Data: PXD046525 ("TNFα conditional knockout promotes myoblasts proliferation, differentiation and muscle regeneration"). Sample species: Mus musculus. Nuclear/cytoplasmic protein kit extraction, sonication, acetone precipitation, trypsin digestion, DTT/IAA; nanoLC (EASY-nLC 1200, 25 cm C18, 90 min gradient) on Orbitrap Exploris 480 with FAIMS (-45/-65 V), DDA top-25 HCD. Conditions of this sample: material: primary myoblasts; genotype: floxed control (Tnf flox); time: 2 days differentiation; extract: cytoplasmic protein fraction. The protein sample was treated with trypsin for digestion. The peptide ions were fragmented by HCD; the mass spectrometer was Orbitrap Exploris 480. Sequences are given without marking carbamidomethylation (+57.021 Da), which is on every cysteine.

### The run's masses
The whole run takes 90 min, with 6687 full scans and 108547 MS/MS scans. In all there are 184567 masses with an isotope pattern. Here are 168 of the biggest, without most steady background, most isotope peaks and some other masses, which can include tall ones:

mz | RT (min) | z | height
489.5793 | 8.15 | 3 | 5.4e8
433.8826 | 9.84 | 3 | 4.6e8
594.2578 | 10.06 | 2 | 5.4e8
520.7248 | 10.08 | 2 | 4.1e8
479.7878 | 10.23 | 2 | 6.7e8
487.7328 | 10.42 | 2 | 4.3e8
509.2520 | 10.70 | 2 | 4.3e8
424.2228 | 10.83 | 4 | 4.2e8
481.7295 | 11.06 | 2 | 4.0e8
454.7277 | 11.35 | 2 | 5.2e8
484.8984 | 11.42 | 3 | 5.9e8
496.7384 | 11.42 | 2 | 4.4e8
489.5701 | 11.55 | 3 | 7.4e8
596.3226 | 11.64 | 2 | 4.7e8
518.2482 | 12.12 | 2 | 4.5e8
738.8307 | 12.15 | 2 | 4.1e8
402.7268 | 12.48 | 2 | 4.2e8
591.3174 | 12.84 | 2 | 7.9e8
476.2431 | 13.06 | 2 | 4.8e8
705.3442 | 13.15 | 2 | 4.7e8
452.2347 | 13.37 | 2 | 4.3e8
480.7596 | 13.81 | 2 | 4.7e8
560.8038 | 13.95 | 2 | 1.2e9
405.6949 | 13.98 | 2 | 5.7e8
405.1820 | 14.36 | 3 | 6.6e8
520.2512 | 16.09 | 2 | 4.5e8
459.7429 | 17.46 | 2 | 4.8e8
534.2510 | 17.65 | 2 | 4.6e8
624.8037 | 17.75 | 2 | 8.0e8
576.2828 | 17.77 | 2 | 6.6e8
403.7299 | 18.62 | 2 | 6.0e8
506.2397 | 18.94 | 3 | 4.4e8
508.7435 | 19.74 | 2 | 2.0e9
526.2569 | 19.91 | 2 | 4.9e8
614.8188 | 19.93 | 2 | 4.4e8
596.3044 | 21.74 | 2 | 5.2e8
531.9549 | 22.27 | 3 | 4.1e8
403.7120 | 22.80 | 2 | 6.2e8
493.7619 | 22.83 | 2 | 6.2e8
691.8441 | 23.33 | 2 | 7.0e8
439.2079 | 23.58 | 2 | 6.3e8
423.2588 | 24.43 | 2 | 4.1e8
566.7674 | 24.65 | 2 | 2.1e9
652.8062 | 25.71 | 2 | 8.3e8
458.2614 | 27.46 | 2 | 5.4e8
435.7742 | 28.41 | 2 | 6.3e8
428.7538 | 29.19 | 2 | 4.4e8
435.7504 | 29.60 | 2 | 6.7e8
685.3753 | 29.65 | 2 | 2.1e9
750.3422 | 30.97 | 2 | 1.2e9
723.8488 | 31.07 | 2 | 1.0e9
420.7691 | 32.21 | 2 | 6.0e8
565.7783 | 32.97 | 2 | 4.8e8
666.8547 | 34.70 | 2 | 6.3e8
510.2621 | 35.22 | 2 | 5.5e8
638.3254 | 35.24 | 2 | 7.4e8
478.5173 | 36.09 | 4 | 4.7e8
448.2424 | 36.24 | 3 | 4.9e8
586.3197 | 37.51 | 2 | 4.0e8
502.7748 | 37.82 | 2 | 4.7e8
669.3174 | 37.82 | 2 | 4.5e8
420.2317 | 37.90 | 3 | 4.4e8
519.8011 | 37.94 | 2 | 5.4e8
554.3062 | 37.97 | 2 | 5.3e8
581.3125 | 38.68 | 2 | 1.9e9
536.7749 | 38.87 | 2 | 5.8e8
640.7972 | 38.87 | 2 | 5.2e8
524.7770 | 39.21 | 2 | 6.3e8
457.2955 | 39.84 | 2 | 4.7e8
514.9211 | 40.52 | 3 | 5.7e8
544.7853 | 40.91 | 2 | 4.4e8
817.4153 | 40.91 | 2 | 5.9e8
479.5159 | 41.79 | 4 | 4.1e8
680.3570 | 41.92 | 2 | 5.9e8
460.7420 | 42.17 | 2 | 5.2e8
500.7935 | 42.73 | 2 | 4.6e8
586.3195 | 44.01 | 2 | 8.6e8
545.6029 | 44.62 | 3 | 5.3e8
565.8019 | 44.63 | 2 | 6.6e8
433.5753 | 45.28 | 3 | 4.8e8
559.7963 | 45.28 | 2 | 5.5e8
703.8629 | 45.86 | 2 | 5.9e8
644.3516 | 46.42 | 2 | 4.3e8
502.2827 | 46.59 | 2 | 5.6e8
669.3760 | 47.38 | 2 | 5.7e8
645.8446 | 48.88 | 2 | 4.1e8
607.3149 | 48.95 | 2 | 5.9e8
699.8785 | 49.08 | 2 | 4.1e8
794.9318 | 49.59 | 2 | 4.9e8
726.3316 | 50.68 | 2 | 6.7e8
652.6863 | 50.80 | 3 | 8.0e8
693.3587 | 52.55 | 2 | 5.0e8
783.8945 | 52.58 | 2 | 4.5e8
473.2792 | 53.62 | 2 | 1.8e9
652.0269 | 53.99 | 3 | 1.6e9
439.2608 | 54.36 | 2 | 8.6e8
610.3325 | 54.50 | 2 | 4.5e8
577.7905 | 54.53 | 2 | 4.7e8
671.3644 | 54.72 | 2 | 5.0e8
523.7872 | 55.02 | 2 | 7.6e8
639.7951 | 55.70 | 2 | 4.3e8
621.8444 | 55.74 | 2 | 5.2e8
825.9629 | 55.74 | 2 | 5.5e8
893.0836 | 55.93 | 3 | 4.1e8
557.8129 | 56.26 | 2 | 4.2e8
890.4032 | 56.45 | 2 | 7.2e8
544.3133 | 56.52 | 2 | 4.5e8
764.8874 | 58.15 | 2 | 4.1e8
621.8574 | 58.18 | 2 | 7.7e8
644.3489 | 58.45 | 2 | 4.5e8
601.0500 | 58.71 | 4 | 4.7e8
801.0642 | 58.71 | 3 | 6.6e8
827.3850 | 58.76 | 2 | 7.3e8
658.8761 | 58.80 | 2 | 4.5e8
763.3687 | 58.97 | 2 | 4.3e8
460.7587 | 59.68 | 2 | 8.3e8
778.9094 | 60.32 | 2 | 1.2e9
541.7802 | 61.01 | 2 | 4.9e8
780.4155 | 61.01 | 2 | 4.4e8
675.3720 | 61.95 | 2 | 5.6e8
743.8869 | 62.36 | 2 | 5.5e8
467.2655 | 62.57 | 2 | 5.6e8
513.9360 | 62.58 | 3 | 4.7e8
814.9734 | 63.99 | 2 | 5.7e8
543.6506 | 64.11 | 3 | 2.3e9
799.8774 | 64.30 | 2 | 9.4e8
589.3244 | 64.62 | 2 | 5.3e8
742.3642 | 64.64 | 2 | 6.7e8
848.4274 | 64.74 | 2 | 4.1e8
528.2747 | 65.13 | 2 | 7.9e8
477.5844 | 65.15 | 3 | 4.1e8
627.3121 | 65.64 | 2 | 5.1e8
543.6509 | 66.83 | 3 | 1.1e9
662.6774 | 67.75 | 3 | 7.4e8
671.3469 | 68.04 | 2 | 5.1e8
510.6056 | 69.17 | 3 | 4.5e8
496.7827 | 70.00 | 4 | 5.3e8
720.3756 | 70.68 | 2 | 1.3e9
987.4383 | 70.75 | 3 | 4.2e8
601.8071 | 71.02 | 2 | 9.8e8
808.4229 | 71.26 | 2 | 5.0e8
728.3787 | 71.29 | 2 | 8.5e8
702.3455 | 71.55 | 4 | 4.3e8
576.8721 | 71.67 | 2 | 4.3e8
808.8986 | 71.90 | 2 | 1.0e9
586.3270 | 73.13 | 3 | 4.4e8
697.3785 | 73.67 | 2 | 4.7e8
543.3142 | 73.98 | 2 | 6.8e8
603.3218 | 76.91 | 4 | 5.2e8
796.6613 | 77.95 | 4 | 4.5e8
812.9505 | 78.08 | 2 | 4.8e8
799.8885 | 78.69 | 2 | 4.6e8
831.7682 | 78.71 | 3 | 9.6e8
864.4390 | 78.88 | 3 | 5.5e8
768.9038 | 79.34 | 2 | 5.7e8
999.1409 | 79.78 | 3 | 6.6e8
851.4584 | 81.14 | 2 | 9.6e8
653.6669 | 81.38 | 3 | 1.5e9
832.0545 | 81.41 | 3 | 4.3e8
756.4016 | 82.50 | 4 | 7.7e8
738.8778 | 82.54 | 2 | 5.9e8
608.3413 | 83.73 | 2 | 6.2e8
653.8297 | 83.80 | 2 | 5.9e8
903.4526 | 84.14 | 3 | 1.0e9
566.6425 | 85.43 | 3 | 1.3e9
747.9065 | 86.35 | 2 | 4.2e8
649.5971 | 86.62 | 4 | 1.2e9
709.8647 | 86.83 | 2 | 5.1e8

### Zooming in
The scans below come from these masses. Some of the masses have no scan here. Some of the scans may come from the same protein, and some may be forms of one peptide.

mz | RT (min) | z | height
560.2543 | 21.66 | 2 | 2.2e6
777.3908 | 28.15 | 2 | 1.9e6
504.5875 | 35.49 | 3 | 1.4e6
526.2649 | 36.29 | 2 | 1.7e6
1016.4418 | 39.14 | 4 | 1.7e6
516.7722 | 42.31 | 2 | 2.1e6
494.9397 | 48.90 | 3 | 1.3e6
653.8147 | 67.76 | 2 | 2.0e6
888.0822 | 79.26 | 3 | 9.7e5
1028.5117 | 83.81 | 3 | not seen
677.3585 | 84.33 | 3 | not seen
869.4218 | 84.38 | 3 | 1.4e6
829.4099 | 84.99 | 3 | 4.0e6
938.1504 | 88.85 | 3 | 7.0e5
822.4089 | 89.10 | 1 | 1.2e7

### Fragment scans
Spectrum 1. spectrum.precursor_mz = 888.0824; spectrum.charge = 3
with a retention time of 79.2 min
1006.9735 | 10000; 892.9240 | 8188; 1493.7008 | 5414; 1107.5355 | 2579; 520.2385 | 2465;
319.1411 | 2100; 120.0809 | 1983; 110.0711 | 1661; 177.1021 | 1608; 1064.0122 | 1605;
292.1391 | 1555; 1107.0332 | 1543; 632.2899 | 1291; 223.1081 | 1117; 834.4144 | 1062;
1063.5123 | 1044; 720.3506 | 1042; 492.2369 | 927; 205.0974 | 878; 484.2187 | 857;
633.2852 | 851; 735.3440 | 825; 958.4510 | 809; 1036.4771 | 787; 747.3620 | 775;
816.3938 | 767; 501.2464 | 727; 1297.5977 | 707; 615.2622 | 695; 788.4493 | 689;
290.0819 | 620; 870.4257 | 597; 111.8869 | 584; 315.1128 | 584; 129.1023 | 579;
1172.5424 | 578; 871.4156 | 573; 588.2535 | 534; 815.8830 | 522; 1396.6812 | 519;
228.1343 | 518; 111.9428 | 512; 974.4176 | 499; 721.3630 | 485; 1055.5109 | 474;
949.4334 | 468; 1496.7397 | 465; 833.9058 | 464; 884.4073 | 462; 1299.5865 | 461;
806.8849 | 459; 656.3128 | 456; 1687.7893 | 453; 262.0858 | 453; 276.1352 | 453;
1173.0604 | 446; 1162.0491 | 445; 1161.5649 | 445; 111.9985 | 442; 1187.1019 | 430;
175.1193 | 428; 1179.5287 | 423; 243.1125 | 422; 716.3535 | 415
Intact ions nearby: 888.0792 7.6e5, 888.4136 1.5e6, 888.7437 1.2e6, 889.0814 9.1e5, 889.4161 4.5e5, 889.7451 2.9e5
Peak assignments: 110.0711 immonium H, 120.0809 immonium F, 175.1193 y1, 177.1021 a2, 205.0974 b2, 292.1391 int PGH, 319.1411 b3, 520.2385 int PMPGH, 632.2899 b6-H2O, 735.3440 y6, 747.3620 b7, 806.8849 y14-H2O++, 815.8830 y14++, 816.3938 y7-H2O, 834.4144 y7, 884.4073 y16-NH3++, 892.9240 y16++, 949.4334 y8, 958.4510 y17++, 1006.9735 y18++, 1036.4771 y9, 1063.5123 y19++, 1064.0122 y19++ isotope, 1107.0332 y20++, 1107.5355 y20++ isotope, 1172.5424 y21++, 1297.5977 y11, 1493.7008 y13, 1687.7893 y15
Assignment: GFNMSIPMPGHPVNFSDVTMEQAR, 99%
From: Ubiquitin-like modifier-activating enzyme ATG7 (Atg7, Q9D906)

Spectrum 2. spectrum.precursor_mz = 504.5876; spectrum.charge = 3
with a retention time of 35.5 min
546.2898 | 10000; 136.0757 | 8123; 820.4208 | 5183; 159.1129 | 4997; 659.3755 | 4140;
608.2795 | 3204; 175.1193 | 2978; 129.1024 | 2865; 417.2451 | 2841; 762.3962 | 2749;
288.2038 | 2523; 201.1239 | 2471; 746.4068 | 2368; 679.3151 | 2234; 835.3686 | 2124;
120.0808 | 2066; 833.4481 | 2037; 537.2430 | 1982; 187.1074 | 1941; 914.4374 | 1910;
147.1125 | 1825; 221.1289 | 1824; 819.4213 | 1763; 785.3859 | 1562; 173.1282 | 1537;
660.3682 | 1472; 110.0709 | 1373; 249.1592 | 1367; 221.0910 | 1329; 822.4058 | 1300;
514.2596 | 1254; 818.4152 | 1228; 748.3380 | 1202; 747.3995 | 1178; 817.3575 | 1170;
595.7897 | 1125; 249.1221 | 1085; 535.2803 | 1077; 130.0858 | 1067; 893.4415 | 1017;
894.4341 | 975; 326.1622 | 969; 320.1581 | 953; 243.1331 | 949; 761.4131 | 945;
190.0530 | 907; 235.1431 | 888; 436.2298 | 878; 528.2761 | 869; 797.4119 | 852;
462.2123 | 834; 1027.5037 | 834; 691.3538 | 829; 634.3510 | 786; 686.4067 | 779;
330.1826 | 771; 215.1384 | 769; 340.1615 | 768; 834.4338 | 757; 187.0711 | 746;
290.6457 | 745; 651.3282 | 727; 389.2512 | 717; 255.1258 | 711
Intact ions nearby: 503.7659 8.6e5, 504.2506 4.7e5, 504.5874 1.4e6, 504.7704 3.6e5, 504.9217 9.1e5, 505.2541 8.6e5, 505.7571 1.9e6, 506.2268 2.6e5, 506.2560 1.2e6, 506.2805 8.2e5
Peak assignments: 110.0709 immonium H, 175.1193 y1, 288.2038 y2, 340.1615 b7++, 417.2451 y3, 528.2761 y4-H2O, 537.2430 b5, 546.2898 y4, 608.2795 b6, 659.3755 y5, 679.3151 b7, 746.4068 y6, 748.3380 b8-H2O, 835.3686 b9-H2O
Assignment: DQHGVAASSLEELR, 99%
From: DNA fragmentation factor subunit alpha (Dffa, O54786)

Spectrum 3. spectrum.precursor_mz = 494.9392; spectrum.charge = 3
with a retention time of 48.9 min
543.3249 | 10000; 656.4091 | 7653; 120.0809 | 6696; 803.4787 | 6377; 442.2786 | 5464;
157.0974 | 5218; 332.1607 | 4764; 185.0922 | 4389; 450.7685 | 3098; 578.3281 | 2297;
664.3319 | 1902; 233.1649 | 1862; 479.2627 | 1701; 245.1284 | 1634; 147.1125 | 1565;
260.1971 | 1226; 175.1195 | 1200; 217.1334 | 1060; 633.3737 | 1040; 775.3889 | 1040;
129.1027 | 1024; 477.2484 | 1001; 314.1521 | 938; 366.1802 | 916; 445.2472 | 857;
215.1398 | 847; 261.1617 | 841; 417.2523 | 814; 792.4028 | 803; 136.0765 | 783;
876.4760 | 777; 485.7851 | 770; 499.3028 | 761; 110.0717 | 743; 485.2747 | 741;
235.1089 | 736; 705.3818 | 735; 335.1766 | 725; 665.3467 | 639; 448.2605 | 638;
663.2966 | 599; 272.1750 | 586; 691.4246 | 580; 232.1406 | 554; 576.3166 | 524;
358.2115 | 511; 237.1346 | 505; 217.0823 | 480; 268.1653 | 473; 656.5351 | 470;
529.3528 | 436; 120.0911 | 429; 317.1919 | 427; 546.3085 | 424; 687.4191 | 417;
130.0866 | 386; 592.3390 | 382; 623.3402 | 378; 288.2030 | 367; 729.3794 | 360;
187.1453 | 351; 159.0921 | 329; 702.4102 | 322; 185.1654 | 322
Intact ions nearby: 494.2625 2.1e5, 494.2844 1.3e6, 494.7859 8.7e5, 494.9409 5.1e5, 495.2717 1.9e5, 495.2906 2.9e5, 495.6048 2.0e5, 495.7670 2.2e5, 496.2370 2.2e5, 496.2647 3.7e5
Peak assignments: 110.0717 immonium H, 129.1027 y1-H2O, 130.0866 y1-NH3, 147.1125 y1, 237.1346 b2, 335.1766 y3, 366.1802 b3, 445.2472 b8-NH3++, 448.2605 y4, 479.2627 b4, 578.3281 b5, 664.3319 y6, 691.4246 b6, 792.4028 y7
Assignment: VHELVLQSELGMK, 90%
From: Probable leucine--tRNA ligase, mitochondrial (Lars2, Q8VDC0)
Another precursor seems to contribute: SPFITPIGR [z=2] - 175.1195 y1, 185.0922 b2, 232.1406 y2, 332.1607 b3, 442.2786 y4, 543.3249 y5, 656.4091 y6, 803.4787 y7

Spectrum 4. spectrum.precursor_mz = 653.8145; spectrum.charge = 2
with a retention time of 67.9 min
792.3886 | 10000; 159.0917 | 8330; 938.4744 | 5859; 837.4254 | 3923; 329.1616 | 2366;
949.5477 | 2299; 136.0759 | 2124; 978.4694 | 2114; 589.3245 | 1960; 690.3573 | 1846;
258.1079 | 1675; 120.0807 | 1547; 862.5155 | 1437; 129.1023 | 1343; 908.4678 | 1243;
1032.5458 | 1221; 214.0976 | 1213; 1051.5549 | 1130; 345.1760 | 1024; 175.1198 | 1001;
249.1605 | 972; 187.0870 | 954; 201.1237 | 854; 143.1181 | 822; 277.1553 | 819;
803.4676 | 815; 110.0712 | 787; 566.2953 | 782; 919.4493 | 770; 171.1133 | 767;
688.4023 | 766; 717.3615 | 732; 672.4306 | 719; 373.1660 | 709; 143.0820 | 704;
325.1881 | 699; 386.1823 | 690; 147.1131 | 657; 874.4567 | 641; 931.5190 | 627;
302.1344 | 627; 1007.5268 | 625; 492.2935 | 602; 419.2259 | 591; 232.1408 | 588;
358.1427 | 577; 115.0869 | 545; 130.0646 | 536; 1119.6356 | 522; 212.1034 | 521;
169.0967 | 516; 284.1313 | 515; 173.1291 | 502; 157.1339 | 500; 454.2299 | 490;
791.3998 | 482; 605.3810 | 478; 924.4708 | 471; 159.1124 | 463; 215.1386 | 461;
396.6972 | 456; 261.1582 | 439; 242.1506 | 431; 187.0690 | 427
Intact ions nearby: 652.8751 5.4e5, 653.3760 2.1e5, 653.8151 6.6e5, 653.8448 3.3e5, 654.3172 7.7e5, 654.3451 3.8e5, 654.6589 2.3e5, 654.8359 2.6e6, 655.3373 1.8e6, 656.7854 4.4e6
Peak assignments: 115.0869 a2, 120.0807 immonium F, 129.1023 y1-H2O, 143.0820 b2, 147.1131 y1, 159.0917 immonium W, 261.1582 y2, 329.1616 b3, 396.6972 y7++, 419.2259 y4, 566.2953 y5, 792.3886 y7, 978.4694 y8
Assignment: AAWWPEFSANK, 99%
From: Peroxisomal acyl-coenzyme A oxidase 3 (Acox3, Q9EPL9)

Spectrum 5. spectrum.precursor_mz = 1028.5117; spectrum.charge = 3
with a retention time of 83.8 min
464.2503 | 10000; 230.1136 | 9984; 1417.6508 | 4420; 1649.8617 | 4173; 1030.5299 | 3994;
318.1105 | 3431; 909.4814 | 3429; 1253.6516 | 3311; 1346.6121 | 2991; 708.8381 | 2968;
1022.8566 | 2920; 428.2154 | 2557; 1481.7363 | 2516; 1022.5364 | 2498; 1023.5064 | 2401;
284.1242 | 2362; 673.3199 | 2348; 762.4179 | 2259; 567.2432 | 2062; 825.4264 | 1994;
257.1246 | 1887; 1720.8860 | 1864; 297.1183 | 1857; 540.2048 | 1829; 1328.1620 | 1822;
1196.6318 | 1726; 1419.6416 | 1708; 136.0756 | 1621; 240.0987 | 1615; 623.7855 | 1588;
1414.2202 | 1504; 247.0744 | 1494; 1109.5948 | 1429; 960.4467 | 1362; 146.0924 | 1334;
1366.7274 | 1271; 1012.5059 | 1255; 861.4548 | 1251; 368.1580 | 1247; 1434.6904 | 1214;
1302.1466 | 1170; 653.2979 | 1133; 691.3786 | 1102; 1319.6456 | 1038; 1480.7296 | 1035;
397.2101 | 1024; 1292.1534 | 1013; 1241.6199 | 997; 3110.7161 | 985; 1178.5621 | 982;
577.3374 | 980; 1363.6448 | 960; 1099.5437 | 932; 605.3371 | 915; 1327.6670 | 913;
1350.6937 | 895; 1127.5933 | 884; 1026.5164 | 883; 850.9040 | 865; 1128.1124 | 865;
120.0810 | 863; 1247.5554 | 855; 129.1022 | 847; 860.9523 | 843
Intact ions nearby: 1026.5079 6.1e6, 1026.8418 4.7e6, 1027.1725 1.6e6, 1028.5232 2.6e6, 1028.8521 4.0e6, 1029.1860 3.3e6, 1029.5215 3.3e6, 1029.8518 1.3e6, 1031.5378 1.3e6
Peak assignments: 120.0810 immonium F, 129.1022 y1-H2O, 136.0756 immonium Y, 240.0987 b2-NH3, 257.1246 b2, 284.1242 int PAD, 297.1183 b3-NH3, 368.1580 b4-NH3, 397.2101 int PADL, 464.2503 y4, 540.2048 b6-NH3, 567.2432 b11-H2O++, 577.3374 y5, 605.3371 int PSHLVA, 623.7855 b12-H2O++, 653.2979 b7-NH3, 673.3199 b13-H2O++, 691.3786 y6, 708.8381 b14-H2O++, 762.4179 y7, 825.4264 y16++, 850.9040 b17-NH3++, 860.9523 y17++, 861.4548 y17++ isotope, 909.4814 y8, 1022.8566 prec-NH3+++, 1109.5948 y10, 1127.5933 y22++, 1196.6318 y11, 1247.5554 b12-NH3, 1253.6516 y12, 1302.1466 b26-NH3++, 1346.6121 b13-NH3, 1363.6448 b13, 1366.7274 y13, 1414.2202 y28++, 1417.6508 b14-NH3, 1434.6904 b14, 1481.7363 y14, 1649.8617 y16, 1720.8860 y17
Assignment: QQGAGDLCPSHLVAPADLGSSLFANIPGYK, 90%
From: Ubiquitin-like modifier-activating enzyme ATG7 (Atg7, Q9D906)

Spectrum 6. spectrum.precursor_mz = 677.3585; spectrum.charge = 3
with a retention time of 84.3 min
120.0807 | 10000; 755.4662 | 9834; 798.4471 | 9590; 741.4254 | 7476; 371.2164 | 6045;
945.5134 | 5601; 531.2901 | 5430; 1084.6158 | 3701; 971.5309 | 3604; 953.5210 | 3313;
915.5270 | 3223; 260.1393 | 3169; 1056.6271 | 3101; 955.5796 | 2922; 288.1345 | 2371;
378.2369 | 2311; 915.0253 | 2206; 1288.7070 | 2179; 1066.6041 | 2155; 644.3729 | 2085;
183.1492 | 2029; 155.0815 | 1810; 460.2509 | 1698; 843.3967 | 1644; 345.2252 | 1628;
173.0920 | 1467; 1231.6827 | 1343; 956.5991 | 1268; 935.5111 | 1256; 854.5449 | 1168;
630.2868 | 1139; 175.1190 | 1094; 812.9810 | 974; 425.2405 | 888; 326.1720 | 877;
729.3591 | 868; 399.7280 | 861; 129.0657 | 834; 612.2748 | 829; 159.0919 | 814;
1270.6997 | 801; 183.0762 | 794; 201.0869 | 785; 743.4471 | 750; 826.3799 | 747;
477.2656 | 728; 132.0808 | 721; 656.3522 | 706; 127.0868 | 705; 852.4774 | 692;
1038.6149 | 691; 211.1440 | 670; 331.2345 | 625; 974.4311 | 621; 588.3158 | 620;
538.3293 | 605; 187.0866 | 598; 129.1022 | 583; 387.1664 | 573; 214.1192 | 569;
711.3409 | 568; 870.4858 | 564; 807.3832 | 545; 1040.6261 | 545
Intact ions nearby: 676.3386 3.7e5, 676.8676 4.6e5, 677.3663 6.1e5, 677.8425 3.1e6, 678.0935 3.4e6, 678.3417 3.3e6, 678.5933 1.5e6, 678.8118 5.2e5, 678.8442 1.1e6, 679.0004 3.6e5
Peak assignments: 129.1022 y1-H2O, 159.0919 immonium W, 260.1393 a2, 288.1345 b2, 326.1720 int VPE, 331.2345 y3, 378.2369 y7++, 425.2405 int VPEV, 612.2748 b6-H2O, 630.2868 b6, 711.3409 b7-H2O, 729.3591 b7, 741.4254 y14-H2O++, 755.4662 y7, 826.3799 b8-NH3, 843.3967 b8, 854.5449 y8, 955.5796 y9, 974.4311 b9, 1038.6149 y10-H2O, 1056.6271 y10
Assignment: TWGADVVNMTTVPEVVLAK, 99%
From: S-methyl-5'-thioadenosine phosphorylase (Mtap, Q9CQ65)
Another precursor seems to contribute: EAGFLRPVTIFGPIADVAR [z=3] - 175.1190 y1, 201.0869 b2, 345.2252 y3, 460.2509 y4, 531.2901 y5, 644.3729 y6, 798.4471 y8, 870.4858 b8, 945.5134 y9, 971.5309 b9, 1084.6158 b10, 1231.6827 b11, 1288.7070 b12

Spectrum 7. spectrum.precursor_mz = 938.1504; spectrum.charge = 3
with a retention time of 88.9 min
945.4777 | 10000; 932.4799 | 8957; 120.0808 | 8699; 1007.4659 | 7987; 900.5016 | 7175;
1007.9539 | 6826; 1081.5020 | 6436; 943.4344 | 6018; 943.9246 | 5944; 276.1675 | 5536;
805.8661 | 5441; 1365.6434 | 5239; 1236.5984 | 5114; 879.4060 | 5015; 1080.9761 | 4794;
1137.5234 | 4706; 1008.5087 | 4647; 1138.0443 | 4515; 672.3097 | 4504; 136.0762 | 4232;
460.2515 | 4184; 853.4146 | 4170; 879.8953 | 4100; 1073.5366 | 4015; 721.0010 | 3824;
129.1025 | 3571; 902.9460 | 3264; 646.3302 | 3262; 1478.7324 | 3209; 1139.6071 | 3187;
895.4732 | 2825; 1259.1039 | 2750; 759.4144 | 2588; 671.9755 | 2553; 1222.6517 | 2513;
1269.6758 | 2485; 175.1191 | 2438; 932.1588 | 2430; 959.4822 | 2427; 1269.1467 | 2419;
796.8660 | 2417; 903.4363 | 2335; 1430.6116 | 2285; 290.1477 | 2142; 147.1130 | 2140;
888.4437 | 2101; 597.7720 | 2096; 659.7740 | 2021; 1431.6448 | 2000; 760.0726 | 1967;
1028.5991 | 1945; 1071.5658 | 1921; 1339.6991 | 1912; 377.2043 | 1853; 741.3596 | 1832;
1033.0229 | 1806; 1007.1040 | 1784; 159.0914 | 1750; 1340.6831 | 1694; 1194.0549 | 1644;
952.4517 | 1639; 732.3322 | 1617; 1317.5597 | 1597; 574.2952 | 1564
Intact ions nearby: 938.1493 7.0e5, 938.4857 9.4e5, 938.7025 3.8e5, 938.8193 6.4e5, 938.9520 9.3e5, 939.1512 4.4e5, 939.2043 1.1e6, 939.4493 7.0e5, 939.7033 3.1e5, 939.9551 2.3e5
Peak assignments: 120.0808 immonium F, 175.1191 y1, 276.1675 y2, 853.4146 b14++, 895.4732 y7, 902.9460 b15++, 932.4799 prec-NH3+++, 959.4822 b16++, 1033.0229 b17++, 1222.6517 y10, 1269.1467 b21++, 1339.6991 b11
Assignment: RDVEQLEQLIDNHDVIFLLMDTR, 90%
From: Ubiquitin-like modifier-activating enzyme ATG7 (Atg7, Q9D906)

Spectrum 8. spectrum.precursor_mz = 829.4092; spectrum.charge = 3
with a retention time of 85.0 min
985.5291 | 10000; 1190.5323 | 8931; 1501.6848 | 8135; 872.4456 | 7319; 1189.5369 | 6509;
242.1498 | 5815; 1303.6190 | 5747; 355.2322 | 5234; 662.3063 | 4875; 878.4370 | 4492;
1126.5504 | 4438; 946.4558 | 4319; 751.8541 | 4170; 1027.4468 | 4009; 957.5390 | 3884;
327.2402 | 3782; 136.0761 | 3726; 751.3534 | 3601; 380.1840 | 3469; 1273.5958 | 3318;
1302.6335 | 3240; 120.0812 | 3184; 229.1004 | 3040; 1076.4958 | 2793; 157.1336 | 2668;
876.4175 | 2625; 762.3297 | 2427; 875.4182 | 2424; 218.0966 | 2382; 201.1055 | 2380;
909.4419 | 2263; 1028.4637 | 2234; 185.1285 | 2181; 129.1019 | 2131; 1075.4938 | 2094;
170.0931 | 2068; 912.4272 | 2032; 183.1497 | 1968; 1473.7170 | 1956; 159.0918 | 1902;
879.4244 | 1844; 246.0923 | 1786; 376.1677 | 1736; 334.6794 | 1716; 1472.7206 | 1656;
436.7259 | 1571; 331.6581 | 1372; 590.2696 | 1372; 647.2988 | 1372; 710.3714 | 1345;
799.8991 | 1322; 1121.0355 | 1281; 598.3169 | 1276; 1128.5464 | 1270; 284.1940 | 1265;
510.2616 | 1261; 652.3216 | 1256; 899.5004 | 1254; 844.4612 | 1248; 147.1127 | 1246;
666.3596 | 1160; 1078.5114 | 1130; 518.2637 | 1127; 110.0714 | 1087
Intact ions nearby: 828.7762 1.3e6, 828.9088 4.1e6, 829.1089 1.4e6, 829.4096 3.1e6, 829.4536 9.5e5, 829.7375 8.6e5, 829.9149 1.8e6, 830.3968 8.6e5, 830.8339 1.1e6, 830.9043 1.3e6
Peak assignments: 120.0812 immonium F, 129.1019 y1-H2O, 147.1127 y1, 331.6581 b5++, 376.1677 int PMF, 380.1840 b6++, 436.7259 b7++, 662.3063 b5, 710.3714 y6, 751.3534 y13++, 751.8541 y13++ isotope, 872.4456 b7, 912.4272 y8, 957.5390 a8, 985.5291 b8, 1273.5958 y11, 1501.6848 y13
Assignment: RFPTCPLIPMFVDSDTVSEFK, 99%
From: SEC14-like protein 1 (Sec14l1, A8Y5H7)

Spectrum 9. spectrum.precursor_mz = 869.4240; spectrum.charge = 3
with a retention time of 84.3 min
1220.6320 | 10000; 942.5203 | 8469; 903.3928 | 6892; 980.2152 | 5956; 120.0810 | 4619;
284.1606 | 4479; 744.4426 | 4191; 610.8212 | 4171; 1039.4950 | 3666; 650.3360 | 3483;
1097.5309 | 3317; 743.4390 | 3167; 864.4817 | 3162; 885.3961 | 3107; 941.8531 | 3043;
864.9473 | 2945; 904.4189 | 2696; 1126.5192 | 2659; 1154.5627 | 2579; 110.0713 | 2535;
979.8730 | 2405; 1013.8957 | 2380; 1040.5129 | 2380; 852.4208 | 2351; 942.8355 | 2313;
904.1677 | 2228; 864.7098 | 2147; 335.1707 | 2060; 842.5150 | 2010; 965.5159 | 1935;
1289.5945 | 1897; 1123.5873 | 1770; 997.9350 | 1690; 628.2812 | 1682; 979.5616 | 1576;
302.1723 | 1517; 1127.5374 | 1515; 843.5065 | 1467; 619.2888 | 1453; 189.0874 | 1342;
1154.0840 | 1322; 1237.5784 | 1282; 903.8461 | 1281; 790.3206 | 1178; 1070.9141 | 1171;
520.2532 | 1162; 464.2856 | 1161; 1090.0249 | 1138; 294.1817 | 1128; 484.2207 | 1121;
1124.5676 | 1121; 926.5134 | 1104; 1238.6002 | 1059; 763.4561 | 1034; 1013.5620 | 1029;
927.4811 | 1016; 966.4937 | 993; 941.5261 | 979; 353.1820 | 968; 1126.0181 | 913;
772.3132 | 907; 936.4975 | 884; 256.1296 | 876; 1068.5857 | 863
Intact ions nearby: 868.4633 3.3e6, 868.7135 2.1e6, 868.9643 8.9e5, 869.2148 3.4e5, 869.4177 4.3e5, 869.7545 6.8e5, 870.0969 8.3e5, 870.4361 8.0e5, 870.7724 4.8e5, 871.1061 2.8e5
Peak assignments: 110.0713 immonium H, 120.0810 immonium F, 256.1296 int PGT, 294.1817 y2, 353.1820 int PPGT, 464.2856 y4, 484.2207 int PPGTM, 610.8212 y11++, 619.2888 b11-H2O++, 628.2812 b11++, 763.4561 y6, 772.3132 b6-H2O, 790.3206 b6, 852.4208 y16++, 885.3961 b7-H2O, 903.3928 b7, 965.5159 y8, 1123.5873 y10, 1220.6320 y11, 1237.5784 b11-H2O
Assignment: VECHYTLPPGTMPSASDWIGIFK, 90%
From: Calcium-binding and coiled-coil domain-containing protein 1 (Calcoco1, Q8CGU1)

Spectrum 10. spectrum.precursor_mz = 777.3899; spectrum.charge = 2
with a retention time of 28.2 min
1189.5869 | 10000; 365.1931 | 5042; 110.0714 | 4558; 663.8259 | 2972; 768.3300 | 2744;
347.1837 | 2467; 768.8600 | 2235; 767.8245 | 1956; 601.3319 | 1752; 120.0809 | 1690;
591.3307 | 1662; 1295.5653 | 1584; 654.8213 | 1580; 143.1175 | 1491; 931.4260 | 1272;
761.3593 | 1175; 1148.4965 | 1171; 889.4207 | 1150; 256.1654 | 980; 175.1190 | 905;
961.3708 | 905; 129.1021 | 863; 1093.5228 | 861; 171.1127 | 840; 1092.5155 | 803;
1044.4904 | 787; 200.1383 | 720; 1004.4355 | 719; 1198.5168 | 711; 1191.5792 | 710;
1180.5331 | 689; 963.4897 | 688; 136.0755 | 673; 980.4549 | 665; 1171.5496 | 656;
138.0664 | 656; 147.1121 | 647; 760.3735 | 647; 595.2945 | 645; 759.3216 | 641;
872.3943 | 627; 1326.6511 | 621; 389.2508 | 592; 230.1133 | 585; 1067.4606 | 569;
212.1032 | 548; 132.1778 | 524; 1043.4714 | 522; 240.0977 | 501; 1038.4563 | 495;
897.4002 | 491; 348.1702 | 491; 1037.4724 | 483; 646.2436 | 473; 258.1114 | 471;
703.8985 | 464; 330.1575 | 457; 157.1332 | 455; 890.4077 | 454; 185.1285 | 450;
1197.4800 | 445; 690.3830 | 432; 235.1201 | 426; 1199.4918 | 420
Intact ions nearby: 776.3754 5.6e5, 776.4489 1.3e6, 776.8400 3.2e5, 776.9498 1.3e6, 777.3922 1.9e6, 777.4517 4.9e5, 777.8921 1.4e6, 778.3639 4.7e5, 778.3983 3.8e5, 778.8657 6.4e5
Peak assignments: 110.0714 immonium H, 129.1021 y1-H2O, 147.1121 y1, 200.1383 a2, 212.1032 int TQ-H2O, 230.1133 int TQ, 235.1201 int HP, 347.1837 b3-H2O, 348.1702 b3-NH3, 365.1931 b3, 595.2945 y10++, 654.8213 y11-H2O++, 663.8259 y11++, 690.3830 y6, 963.4897 y8, 1092.5155 y9, 1093.5228 b9, 1180.5331 b10, 1189.5869 y10, 1326.6511 y11
Assignment: NLHPESWTQSNIK, 99%
From: Probable leucine--tRNA ligase, mitochondrial (Lars2, Q8VDC0)

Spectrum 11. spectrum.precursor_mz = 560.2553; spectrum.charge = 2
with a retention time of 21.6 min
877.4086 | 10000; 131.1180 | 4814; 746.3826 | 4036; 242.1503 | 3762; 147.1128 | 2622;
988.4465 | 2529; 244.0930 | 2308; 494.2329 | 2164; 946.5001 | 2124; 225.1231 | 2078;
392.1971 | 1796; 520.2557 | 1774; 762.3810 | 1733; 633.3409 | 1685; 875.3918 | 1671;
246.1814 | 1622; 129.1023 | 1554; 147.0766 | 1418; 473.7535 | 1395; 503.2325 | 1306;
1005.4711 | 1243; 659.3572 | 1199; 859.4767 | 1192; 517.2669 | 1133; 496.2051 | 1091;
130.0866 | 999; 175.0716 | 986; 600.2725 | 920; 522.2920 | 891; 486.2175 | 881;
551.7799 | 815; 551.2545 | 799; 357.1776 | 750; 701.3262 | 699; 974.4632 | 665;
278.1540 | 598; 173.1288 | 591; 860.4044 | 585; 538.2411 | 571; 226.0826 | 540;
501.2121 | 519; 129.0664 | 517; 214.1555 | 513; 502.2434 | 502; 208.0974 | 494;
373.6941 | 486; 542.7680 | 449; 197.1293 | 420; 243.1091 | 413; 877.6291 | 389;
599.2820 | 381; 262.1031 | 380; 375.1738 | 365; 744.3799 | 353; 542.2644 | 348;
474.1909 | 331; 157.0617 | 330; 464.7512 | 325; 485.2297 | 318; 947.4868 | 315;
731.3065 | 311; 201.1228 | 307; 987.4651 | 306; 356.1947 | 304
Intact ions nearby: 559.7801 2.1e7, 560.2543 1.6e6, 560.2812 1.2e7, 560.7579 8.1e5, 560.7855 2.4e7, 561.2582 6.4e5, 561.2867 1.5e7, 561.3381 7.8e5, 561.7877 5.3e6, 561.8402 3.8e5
Peak assignments: 129.1023 y1-H2O, 130.0866 y1-NH3, 147.1128 y1, 214.1555 a2, 225.1231 b2-NH3, 242.1503 b2, 503.2325 b4, 551.2545 prec-H2O++, 600.2725 b5
Assignment: QLTCPEEDK, 35%
From: Voltage-dependent L-type calcium channel subunit alpha-1C (Cacna1c, Q01815), if the peptide is right

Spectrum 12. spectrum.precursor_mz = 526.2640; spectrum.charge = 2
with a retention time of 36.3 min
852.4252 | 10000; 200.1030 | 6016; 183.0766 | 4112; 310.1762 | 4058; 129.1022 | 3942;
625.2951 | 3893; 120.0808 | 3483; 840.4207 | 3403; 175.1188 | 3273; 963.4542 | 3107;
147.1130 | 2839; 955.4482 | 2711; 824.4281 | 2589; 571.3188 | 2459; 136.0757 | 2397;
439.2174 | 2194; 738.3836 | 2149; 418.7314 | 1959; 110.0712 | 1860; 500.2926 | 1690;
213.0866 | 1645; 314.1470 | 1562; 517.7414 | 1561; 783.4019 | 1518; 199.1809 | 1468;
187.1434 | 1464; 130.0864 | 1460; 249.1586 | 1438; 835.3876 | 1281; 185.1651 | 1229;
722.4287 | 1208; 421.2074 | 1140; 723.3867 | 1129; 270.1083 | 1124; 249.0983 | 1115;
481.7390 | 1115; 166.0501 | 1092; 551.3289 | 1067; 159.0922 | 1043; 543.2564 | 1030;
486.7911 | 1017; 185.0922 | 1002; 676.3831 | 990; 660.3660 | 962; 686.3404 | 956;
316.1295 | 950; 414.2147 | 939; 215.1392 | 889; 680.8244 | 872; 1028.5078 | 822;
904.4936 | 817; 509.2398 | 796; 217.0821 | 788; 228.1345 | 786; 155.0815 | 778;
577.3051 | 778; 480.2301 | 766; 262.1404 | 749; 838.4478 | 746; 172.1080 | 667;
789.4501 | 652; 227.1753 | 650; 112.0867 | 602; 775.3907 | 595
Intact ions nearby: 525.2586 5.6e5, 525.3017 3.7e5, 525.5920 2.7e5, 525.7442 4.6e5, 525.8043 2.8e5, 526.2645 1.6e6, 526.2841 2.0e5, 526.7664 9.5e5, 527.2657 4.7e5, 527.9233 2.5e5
Peak assignments: 129.1022 y1-H2O, 130.0864 y1-NH3, 136.0757 immonium Y, 147.1130 y1, 159.0922 immonium W, 172.1080 a2, 183.0766 b2-NH3, 200.1030 b2, 228.1345 int NL, 310.1762 y2, 314.1470 b3, 316.1295 int WE, 414.2147 int NLW, 421.2074 y3-H2O, 439.2174 y3, 481.7390 y7-H2O++, 543.2564 int NLWE, 625.2951 y4, 738.3836 y5, 852.4252 y6, 963.4542 y7-NH3
Assignment: AQNLWEYK, 99%
From: Probable leucine--tRNA ligase, mitochondrial (Lars2, Q8VDC0)

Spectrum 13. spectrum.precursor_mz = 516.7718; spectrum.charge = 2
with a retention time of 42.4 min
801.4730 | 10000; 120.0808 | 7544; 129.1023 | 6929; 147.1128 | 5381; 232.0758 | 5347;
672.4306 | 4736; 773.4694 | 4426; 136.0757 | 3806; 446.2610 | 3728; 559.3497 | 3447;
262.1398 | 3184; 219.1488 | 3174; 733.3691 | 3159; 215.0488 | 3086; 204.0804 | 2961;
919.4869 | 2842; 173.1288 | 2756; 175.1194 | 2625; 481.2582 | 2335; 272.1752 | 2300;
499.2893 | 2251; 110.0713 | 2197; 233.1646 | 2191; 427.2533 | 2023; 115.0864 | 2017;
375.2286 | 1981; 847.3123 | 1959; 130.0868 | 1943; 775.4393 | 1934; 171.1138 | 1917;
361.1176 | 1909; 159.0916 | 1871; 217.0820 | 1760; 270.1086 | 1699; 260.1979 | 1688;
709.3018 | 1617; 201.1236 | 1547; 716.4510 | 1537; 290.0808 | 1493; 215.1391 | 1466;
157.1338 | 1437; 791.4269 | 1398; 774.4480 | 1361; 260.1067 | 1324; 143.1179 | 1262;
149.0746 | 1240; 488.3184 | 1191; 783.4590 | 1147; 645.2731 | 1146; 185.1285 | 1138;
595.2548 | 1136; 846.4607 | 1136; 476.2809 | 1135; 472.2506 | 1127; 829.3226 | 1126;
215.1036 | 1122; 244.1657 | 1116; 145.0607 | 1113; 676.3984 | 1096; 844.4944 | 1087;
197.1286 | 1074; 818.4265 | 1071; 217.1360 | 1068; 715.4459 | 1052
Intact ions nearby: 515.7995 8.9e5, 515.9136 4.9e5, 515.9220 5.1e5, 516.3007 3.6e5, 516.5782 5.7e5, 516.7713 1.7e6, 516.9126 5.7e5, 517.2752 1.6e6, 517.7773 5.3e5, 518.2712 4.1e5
Peak assignments: 129.1023 y1-H2O, 130.0868 y1-NH3, 147.1128 y1, 204.0804 a2, 232.0758 b2, 262.1398 y2, 361.1176 b3, 375.2286 y3, 427.2533 int ELLA, 446.2610 y4, 472.2506 y8-H2O++, 481.2582 y8++, 559.3497 y5, 672.4306 y6, 783.4590 y7-H2O, 801.4730 y7
Assignment: ACELLAIDK, 99%
From: DNA fragmentation factor subunit alpha (Dffa, O54786)

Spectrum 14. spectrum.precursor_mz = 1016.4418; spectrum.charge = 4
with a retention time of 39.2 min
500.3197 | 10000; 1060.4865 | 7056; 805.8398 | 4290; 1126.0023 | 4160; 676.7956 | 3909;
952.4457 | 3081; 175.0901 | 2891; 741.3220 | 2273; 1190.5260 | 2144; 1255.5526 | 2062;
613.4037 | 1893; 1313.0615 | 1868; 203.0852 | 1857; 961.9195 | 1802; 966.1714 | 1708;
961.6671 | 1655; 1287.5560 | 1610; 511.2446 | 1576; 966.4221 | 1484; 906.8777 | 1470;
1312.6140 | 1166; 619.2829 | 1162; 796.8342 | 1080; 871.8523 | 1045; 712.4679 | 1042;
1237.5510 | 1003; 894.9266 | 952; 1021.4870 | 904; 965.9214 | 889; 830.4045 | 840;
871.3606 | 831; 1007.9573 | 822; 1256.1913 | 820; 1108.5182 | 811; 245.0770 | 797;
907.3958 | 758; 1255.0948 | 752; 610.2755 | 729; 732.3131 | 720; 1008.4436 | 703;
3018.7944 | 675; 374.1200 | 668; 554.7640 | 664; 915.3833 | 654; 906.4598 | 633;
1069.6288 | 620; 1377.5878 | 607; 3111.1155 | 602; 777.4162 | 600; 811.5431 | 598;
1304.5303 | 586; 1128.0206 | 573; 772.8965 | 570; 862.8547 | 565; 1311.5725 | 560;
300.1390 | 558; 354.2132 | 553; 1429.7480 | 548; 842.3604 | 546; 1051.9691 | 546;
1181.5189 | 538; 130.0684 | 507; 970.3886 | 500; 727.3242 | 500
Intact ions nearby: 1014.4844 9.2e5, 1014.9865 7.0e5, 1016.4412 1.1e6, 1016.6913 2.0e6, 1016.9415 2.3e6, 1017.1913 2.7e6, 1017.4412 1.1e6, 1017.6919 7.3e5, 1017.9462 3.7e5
Peak assignments: 175.0901 a2, 203.0852 b2, 245.0770 int ED, 300.1390 b3, 354.2132 int PQK, 374.1200 int EED, 500.3197 y4, 554.7640 b10++, 613.4037 y5, 712.4679 y6, 772.8965 y14++, 811.5431 y7, 830.4045 y15++, 842.3604 b15++, 894.9266 y16++, 906.8777 b16++, 952.4457 y17++, 965.9214 y34++++, 966.1714 y34++++ isotope, 966.4221 y34++++ 2nd isotope, 1007.9573 y18-H2O++, 1008.4436 y18-NH3++, 1051.9691 y19-NH3++, 1060.4865 y19++, 1069.6288 y9, 1108.5182 b10, 1126.0023 y20++, 1181.5189 y21-H2O++, 1190.5260 y21++, 1287.5560 y34+++, 1429.7480 y13
Assignment: MAPPPKEVEEDSEDEEMSEDEDDSSGEEEVVIPQKK, 90%
From: Nucleolin (Ncl, P09405)

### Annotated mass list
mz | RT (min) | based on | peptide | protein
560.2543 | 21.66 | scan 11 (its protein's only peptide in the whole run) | QLTCPEEDK (only a guess) | Cacna1c, if the peptide is right (rests on one peptide)
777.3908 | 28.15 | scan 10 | NLHPESWTQSNIK | Lars2
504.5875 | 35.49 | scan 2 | DQHGVAASSLEELR | Dffa
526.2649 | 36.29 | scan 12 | AQNLWEYK | Lars2
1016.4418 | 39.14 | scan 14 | MAPPPKEVEEDSEDEEMSEDEDDSSGEEEVVIPQKK | Ncl
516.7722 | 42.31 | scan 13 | ACELLAIDK | Dffa
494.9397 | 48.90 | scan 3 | VHELVLQSELGMK | Lars2
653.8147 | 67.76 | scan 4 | AAWWPEFSANK | Acox3
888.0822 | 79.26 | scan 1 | GFNMSIPMPGHPVNFSDVTMEQAR | Atg7
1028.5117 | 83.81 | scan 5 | QQGAGDLCPSHLVAPADLGSSLFANIPGYK | Atg7
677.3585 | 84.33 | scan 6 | TWGADVVNMTTVPEVVLAK | Mtap
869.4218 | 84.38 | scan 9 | VECHYTLPPGTMPSASDWIGIFK | Calcoco1
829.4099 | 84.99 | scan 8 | RFPTCPLIPMFVDSDTVSEFK | Sec14l1
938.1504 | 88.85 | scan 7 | RDVEQLEQLIDNHDVIFLLMDTR | Atg7
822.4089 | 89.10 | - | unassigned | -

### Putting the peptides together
- Scans 1, 5 and 7: 3 peptides of Ubiquitin-like modifier-activating enzyme ATG7 (Atg7, Q9D906). These scans cover residues 428-474 and 513-542 of its 698 residues.
- Scans 2 and 13: 2 peptides of DNA fragmentation factor subunit alpha (Dffa, O54786). These scans cover residues 30-43 and 46-54 of its 331 residues.
- Scans 3, 10 and 12: 3 peptides of Probable leucine--tRNA ligase, mitochondrial (Lars2, Q8VDC0). These scans cover residues 142-154, 724-731 and 865-877 of its 902 residues.